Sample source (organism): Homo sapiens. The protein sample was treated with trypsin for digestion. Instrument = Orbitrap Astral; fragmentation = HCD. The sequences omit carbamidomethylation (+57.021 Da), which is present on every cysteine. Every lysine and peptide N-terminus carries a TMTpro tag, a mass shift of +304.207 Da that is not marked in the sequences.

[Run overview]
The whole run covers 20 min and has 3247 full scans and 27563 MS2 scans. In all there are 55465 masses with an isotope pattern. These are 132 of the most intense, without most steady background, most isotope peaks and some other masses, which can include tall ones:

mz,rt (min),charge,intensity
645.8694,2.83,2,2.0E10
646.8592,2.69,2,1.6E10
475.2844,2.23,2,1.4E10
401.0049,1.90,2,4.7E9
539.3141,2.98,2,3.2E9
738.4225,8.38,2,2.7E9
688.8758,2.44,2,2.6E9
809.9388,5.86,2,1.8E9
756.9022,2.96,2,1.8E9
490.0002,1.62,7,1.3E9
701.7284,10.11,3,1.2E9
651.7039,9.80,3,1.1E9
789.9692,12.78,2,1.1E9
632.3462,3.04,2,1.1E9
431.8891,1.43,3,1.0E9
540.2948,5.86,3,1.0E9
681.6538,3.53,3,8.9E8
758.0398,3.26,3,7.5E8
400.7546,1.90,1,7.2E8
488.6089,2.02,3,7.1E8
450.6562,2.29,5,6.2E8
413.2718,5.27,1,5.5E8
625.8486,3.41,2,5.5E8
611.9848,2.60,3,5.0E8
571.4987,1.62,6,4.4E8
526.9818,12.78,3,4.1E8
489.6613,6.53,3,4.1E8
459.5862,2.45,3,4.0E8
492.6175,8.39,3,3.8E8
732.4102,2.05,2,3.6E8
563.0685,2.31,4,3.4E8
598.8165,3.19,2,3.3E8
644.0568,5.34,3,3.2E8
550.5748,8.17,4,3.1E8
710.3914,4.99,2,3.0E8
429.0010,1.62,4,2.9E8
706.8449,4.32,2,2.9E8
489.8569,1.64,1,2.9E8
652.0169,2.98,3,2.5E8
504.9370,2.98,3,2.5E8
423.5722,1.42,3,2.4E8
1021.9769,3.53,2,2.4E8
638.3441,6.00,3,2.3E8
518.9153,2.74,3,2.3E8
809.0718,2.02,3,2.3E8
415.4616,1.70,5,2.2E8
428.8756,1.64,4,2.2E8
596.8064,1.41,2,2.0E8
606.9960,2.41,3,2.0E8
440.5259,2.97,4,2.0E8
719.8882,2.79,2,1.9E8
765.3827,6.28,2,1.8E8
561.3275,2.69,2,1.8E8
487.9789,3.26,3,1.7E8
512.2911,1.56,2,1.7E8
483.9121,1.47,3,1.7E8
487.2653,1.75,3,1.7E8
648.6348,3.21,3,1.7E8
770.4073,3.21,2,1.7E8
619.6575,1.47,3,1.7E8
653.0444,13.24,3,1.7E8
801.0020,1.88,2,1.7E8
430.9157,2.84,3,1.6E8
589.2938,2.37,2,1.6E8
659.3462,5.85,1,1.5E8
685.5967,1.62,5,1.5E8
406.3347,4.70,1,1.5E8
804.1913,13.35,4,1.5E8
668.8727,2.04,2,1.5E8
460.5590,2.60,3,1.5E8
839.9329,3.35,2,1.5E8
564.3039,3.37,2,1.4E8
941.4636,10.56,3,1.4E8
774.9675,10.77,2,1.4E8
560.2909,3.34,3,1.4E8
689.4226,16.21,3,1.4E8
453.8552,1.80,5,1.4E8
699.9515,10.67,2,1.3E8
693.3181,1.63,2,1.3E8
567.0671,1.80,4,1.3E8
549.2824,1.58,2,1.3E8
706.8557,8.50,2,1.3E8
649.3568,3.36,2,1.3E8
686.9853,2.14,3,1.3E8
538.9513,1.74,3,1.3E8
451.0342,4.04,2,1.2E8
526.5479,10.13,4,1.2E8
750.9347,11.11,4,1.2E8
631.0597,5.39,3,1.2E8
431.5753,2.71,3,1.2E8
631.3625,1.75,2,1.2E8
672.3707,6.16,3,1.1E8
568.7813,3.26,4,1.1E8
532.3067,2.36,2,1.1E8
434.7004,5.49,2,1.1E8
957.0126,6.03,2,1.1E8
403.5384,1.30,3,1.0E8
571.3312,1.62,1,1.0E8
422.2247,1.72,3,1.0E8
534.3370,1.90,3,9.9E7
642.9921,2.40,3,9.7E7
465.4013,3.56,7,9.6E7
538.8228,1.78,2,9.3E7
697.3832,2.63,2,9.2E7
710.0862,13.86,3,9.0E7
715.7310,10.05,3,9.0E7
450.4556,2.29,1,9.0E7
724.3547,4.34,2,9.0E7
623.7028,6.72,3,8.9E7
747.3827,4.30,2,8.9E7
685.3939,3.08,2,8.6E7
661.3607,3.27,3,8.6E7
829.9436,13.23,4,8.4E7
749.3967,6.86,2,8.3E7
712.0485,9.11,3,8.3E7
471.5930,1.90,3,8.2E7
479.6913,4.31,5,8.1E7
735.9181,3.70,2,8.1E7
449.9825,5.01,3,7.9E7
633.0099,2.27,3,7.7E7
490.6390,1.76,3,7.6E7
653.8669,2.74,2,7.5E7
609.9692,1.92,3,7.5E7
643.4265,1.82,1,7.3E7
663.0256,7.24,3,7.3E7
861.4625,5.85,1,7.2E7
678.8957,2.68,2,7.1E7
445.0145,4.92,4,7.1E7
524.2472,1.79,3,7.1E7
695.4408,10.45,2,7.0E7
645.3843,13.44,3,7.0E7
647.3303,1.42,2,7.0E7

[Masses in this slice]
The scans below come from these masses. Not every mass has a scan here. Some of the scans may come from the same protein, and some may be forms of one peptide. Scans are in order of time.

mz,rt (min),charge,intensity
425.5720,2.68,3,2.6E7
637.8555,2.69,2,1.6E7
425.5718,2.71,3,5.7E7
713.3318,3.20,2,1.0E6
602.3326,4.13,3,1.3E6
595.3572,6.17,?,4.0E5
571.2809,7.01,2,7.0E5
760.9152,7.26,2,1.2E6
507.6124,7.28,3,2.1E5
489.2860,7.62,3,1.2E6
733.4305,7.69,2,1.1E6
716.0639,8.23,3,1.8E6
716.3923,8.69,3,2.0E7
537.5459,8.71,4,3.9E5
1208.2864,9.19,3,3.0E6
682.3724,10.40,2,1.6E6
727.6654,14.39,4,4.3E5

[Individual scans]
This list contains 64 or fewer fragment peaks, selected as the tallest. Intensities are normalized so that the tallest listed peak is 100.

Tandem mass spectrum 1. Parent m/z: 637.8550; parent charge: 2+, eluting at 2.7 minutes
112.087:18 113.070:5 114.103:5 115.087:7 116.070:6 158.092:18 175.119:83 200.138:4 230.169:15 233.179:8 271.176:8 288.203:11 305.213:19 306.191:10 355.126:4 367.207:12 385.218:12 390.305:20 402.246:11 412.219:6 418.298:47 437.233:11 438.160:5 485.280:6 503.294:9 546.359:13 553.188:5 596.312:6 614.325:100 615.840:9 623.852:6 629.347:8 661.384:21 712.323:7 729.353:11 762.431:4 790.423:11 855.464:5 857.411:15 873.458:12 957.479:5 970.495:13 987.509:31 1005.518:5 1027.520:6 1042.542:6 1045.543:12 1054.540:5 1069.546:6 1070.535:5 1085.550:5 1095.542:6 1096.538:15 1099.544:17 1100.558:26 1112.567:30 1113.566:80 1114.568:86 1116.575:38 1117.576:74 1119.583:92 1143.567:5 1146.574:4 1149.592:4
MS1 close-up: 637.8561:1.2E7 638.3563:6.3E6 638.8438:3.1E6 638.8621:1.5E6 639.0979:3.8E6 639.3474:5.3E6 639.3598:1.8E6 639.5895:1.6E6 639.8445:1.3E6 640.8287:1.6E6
Match: LQDET(-h2o)NLR (confidence 85%) / none of these (confidence 15%)
Fragment assignments: 614.33 = y5, 175.12 = y1, 418.30 = b1, 987.51 = b6, 661.38 = b3, 390.31 = a1, 305.21 = intact tag, 158.09 = y1-NH3, 112.09 = immonium R-NH3, 857.41 = y7, 546.36 = b2, 873.46 = b5, 385.22 = y3-NH3, 288.20 = y2, 790.42 = b4, 402.25 = y3, 729.35 = y6, 629.35 = precursor-NH3(2+), 271.18 = y2-NH3, 712.32 = y6-NH3, 596.31 = y5-H2O, 485.28 = y4, 762.43 = a4

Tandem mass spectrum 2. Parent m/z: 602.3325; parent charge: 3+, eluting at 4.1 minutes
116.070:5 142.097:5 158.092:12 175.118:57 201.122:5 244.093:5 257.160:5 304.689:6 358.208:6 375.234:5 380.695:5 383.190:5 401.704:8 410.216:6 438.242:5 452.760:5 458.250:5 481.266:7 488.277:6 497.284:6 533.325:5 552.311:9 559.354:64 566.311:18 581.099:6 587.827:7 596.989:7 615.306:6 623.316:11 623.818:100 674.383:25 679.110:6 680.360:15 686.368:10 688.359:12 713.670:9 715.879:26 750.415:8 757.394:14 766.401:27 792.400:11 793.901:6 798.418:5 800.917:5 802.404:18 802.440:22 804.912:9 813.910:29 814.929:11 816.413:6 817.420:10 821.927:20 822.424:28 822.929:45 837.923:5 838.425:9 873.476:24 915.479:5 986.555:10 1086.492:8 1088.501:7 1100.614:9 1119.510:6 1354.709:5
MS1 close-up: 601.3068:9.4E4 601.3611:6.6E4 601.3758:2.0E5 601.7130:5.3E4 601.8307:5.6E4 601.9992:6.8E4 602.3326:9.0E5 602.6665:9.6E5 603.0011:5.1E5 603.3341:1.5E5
Match: ERDNLAQDLATVR (confidence 99%)
Fragment assignments: 623.82 = b8(2+), 559.35 = y5, 175.12 = y1, 766.40 = b11(2+), 715.88 = b10(2+), 674.38 = y6, 873.48 = y8, 802.44 = y7, 802.40 = b4-NH3, 566.31 = b7(2+), 680.36 = b9(2+), 757.39 = b11-H2O(2+), 688.36 = b3-NH3, 158.09 = y1-NH3, 986.56 = y9, 686.37 = y12(2+), 401.70 = b4-NH3(2+), 410.22 = b4(2+), 615.31 = b8-NH3(2+), 358.21 = y3-NH3, 458.25 = b5-NH3(2+), 375.23 = y3, 201.12 = int. TV, 915.48 = b5-NH3, 1354.71 = y12-NH3, 244.09 = int. QD, 257.16 = y2-NH3

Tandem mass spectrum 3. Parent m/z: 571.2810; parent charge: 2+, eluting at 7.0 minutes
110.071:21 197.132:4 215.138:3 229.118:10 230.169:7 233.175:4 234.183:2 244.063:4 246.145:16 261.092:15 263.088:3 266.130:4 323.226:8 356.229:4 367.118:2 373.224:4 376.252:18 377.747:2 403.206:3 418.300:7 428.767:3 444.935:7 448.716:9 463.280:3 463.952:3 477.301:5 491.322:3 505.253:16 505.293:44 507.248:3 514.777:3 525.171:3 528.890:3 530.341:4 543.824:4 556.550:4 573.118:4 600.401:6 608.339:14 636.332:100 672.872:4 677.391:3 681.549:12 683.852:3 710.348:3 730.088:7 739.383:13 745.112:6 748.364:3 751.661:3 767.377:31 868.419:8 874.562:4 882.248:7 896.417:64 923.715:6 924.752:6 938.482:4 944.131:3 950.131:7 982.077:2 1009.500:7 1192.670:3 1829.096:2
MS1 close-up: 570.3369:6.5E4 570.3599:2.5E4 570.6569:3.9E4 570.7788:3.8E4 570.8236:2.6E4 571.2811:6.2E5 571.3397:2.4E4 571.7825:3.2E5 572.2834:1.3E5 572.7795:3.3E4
Match: AEMMELN (confidence 98%)
Fragment assignments: 636.33 = b3, 896.42 = b5, 505.29 = b2, 767.38 = b4, 376.25 = b1, 246.15 = y2, 261.09 = int. EM, 608.34 = a3, 739.38 = a4, 229.12 = y2-NH3, 868.42 = a5, 1009.50 = b6, 477.30 = a2, 263.09 = int. MM

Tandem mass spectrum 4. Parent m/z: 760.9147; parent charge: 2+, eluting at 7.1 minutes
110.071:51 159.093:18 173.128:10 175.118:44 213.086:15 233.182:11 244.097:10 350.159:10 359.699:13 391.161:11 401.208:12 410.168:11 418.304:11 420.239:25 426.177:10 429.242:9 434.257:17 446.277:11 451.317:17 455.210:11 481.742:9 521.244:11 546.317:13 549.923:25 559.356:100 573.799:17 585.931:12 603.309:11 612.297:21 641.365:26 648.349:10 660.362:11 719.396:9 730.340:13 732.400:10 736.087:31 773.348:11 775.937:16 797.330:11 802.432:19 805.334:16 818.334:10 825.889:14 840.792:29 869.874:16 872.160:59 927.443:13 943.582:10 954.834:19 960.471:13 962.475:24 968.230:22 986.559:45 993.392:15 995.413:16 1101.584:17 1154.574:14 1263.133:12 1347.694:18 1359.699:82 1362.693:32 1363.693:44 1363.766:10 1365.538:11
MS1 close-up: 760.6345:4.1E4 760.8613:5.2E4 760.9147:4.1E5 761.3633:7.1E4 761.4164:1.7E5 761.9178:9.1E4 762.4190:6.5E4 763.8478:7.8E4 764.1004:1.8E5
Relative to scan 2, the neutral mass is about 284.16 Da lighter. Shared peaks include scan 2's y1, y5, y7 and y9.
Match: DN(deam)LAQDLATVR (confidence 99%)
Fragment assignments: 559.36 = y5, 986.56 = y9, 175.12 = y1, 420.24 = b1, 962.48 = b6, 802.43 = y7, 1101.58 = y10, 446.28 = y4, 648.35 = b3, 429.24 = y4-NH3, 719.40 = b4

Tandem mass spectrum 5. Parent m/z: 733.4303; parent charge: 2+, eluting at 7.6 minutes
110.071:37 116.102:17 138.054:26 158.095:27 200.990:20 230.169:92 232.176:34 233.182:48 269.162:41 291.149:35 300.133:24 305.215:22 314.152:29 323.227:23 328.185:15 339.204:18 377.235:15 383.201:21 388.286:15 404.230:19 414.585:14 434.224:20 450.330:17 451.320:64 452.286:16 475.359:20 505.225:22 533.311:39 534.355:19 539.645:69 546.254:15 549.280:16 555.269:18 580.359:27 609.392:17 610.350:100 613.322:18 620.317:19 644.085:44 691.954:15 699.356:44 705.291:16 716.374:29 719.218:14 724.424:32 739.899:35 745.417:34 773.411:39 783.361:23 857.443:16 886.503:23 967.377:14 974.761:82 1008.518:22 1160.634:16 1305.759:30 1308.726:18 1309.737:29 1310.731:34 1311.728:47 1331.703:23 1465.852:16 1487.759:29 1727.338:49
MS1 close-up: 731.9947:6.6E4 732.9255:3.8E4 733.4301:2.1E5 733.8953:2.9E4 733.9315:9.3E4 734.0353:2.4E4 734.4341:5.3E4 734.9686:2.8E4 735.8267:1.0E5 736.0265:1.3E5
Match: FASYIEK (confidence 90%)
Fragment assignments: 610.35 = b3, 451.32 = y1, 773.41 = b4, 745.42 = a4, 724.42 = precursor-H2O(2+), 580.36 = y2, 886.50 = b5, 305.22 = intact tag, 1465.85 = precursor, 452.29 = b1

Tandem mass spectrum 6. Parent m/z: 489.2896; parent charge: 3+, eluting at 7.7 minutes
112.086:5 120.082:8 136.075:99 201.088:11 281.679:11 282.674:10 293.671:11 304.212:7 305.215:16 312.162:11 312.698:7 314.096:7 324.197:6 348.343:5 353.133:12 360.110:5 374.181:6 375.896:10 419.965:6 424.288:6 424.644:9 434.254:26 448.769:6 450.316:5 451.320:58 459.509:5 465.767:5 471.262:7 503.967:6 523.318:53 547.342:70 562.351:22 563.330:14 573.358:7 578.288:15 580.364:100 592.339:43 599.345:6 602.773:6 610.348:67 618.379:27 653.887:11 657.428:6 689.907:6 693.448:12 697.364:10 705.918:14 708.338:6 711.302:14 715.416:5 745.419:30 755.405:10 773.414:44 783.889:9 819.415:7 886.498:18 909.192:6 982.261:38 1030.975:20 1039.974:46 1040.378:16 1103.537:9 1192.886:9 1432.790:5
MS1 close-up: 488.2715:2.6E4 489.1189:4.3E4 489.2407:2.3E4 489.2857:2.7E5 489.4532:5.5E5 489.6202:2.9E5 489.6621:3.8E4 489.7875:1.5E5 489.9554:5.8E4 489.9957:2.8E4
The same neutral mass as scan 5, at another charge and at about the same time. The peaks in common include that scan's b3, b4, b5, y1 and y2.
Match: FASYIEK (confidence 99%)
Fragment assignments: 580.36 = y2, 136.08 = immonium Y, 610.35 = b3, 451.32 = y1, 523.32 = b2, 773.41 = b4, 592.34 = b3-H2O, 745.42 = a4, 562.35 = y2-H2O, 886.50 = b5, 305.22 = intact tag, 563.33 = y2-NH3, 693.45 = y3, 281.68 = y2-H2O(2+), 755.41 = b4-H2O, 120.08 = immonium F, 424.29 = a1

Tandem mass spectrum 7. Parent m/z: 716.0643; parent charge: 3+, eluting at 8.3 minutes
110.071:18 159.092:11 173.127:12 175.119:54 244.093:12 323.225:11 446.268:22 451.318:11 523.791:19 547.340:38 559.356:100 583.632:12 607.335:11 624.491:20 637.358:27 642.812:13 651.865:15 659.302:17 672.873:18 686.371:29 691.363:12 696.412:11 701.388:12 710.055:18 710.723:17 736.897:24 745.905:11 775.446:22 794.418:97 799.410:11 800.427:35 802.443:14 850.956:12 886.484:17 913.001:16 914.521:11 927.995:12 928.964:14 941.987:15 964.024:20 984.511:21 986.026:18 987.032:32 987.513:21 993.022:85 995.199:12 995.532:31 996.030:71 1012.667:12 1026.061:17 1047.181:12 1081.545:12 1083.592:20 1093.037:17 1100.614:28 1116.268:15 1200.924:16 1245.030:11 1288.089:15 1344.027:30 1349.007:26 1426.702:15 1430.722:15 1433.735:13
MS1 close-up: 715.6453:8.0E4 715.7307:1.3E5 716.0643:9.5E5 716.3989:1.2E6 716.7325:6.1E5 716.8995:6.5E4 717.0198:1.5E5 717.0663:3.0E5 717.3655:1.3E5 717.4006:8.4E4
Compared with scan 2, this peptide measures about 341.20 Da heavier. The peaks in common include scan 2's y1, y5, y7 and y12(2+). Shifted by that mass, divided by the ion's charge: scan 2's b7(2+) to 736.90 (b10(2+) here), b8(2+) to 794.42 (b11(2+) here), b9(2+) to 850.96 (b12(2+) here), b10(2+) to 886.48 (b13(2+) here).
Match: LEVERDNLAQDLATVR (confidence 99%)
Fragment assignments: 559.36 = y5, 794.42 = b11(2+), 175.12 = y1, 547.34 = b2, 800.43 = y14(2+), 686.37 = y12(2+), 1100.61 = y10, 637.36 = b8(2+), 736.90 = b10(2+), 446.27 = y4, 775.45 = b4, 1083.59 = y10-NH3, 523.79 = b6(2+), 672.87 = b9(2+), 710.06 = precursor-H2O(3+), 886.48 = b13(2+), 802.44 = y7, 928.00 = b14-H2O(2+), 244.09 = int. QD, 850.96 = b12(2+), 914.52 = b5-NH3

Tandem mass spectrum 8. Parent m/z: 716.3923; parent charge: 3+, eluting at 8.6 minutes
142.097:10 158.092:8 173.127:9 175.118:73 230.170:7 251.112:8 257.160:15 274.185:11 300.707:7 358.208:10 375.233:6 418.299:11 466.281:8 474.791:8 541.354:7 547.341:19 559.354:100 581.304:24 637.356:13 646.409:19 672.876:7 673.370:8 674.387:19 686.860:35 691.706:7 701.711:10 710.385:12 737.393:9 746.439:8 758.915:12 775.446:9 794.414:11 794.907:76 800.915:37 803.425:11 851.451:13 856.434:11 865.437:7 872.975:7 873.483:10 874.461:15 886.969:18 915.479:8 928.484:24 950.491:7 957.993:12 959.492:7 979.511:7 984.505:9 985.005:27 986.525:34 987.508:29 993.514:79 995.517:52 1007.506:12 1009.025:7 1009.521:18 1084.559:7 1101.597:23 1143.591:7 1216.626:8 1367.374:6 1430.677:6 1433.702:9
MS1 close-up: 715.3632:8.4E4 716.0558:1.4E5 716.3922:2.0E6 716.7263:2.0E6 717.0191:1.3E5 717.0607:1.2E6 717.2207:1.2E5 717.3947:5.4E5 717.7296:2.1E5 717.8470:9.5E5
Compared with scan 7, the neutral mass is about 0.98 Da heavier. Shared peaks include that scan's b2, b4, b8(2+), b9(2+), y1 and y5. Shifted by that mass, divided by the ion's charge: scan 7's b10(2+) to 737.39, b11(2+) to 794.91, b12(2+) to 851.45, b13(2+) to 886.97, y7 to 803.43.
Match: LEVERDNLAQ(deam)DLATVR (confidence 99%)
Fragment assignments: 559.35 = y5, 794.91 = b11(2+), 175.12 = y1, 800.92 = y14(2+), 686.86 = y12(2+), 928.48 = b14-H2O(2+), 1101.60 = y10, 547.34 = b2, 646.41 = b3, 674.39 = y6, 886.97 = b13(2+), 257.16 = y2-NH3, 874.46 = y8, 637.36 = b8(2+), 851.45 = b12(2+), 710.39 = precursor-H2O(3+), 803.43 = y7, 274.19 = y2, 418.30 = b1, 856.43 = y15-H2O(2+), 358.21 = y3-NH3, 737.39 = b10(2+), 775.45 = b4, 158.09 = y1-NH3, 1216.63 = y11, 466.28 = b5(2+), 541.35 = y5-H2O, 672.88 = b9(2+), 1084.56 = y10-NH3, 865.44 = y15(2+), 1143.59 = b7-NH3, 375.23 = y3

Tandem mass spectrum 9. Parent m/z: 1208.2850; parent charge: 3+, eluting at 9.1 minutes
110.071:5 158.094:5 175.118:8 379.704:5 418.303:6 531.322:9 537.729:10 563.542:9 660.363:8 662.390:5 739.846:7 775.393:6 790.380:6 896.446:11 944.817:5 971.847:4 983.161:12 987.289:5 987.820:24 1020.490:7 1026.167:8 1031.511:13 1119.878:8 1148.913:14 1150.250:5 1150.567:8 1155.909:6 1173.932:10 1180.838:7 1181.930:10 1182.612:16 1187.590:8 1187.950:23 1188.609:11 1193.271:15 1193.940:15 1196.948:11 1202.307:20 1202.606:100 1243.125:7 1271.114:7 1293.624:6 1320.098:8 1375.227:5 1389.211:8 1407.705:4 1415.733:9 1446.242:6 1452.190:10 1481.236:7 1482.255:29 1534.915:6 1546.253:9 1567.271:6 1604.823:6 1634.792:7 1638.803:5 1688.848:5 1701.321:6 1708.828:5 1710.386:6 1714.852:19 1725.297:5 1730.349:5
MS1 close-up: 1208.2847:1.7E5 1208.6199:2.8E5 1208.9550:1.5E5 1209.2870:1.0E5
Match: LQDETNLRLEAENNLAAYRQEADEATLAR selected as M+1 (confidence 90%)
Fragment assignments: 987.82 = y26(3+), 896.45 = y16(2+), 1546.25 = b24(2+), 531.32 = y5, 1415.73 = b22-NH3(2+), 175.12 = y1, 660.36 = y6, 1026.17 = y27(3+), 1481.24 = y26(2+), 418.30 = b1, 775.39 = y7, 158.09 = y1-NH3, 1688.85 = b27(2+), 1407.71 = y25-H2O(2+)

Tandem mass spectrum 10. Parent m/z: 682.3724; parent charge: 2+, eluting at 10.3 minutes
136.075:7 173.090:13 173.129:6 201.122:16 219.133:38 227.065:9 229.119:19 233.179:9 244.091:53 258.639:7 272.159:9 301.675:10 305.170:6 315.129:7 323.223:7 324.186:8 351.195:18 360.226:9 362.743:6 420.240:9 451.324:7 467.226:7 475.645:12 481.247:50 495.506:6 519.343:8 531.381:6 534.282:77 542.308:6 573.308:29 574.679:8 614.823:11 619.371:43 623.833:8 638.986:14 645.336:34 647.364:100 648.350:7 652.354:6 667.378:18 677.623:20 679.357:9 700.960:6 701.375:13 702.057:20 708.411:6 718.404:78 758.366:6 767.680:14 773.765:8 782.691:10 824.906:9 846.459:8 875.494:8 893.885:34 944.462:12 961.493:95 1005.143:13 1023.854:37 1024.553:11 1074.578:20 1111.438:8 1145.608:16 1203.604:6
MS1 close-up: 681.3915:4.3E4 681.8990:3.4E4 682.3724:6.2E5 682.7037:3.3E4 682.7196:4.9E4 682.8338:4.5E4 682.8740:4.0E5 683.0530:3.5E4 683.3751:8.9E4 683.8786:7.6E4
Match: DNLAQDLATV (confidence 99%)
Fragment assignments: 647.36 = b3, 961.49 = b6, 718.40 = b4, 534.28 = b2, 244.09 = int. QD, 619.37 = a3, 219.13 = y2, 1074.58 = b7, 229.12 = int. DL, 1145.61 = b8, 201.12 = y2-H2O, 701.38 = b4-NH3, 173.09 = int. AT, 944.46 = b6-NH3, 272.16 = y3-H2O, 420.24 = b1, 846.46 = b5, 315.13 = int. AQD

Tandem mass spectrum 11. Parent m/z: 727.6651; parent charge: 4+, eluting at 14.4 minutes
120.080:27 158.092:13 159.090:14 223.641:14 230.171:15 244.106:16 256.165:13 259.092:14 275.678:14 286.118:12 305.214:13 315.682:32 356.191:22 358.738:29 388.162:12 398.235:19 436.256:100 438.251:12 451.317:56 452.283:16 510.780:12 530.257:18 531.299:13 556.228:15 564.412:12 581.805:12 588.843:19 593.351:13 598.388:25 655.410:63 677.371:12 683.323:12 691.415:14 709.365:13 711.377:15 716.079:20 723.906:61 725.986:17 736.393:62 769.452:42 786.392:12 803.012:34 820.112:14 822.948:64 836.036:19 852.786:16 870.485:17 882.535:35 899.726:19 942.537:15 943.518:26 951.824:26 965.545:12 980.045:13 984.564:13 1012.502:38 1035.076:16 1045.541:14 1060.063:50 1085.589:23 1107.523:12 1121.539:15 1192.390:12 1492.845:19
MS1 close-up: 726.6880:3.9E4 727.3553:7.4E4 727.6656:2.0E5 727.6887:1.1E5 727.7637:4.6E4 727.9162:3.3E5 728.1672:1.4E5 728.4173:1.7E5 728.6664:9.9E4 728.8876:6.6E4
Match: MPPPLPTRVDFSLAGALNAGFK (confidence 60%) / none of these (confidence 40%)
Fragment assignments: 436.26 = b1, 655.41 = y3, 451.32 = y1, 120.08 = immonium F, 598.39 = y2, 356.19 = int. GALN, 588.84 = b8-H2O(2+), 305.21 = intact tag

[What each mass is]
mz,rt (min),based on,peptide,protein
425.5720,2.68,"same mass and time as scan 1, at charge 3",LQDET(-h2o)NLR,GFAP
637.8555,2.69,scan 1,LQDET(-h2o)NLR,GFAP
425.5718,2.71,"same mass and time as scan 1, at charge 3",LQDET(-h2o)NLR,GFAP
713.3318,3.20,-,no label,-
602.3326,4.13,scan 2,ERDNLAQDLATVR,GFAP
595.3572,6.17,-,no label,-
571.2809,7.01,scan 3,AEMMELN,GFAP
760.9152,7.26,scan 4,DN(deam)LAQDLATVR,GFAP
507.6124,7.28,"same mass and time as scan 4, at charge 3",DN(deam)LAQDLATVR,GFAP
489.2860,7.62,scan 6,FASYIEK,GFAP
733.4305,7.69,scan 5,FASYIEK,GFAP
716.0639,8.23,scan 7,LEVERDNLAQDLATVR,GFAP
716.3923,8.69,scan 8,LEVERDNLAQ(deam)DLATVR,GFAP
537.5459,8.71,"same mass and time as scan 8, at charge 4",LEVERDNLAQ(deam)DLATVR,GFAP
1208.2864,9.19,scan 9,LQDETNLRLEAENNLAAYRQEADEATLAR selected as M+1,GFAP
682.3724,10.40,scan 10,DNLAQDLATV,GFAP
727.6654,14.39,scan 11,MPPPLPTRVDFSLAGALNAGFK (uncertain),"GFAP, if the peptide is right"

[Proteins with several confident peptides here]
- Scans 1, 2, 3, 4, 5, 6, 7, 8, 9 and 10: 8 peptides of Glial fibrillary acidic protein (GFAP, P14136). These scans cover residues 71-77, 80-86, 137-152 and 155-183 of its 432 residues. Scan 11 may belong here too.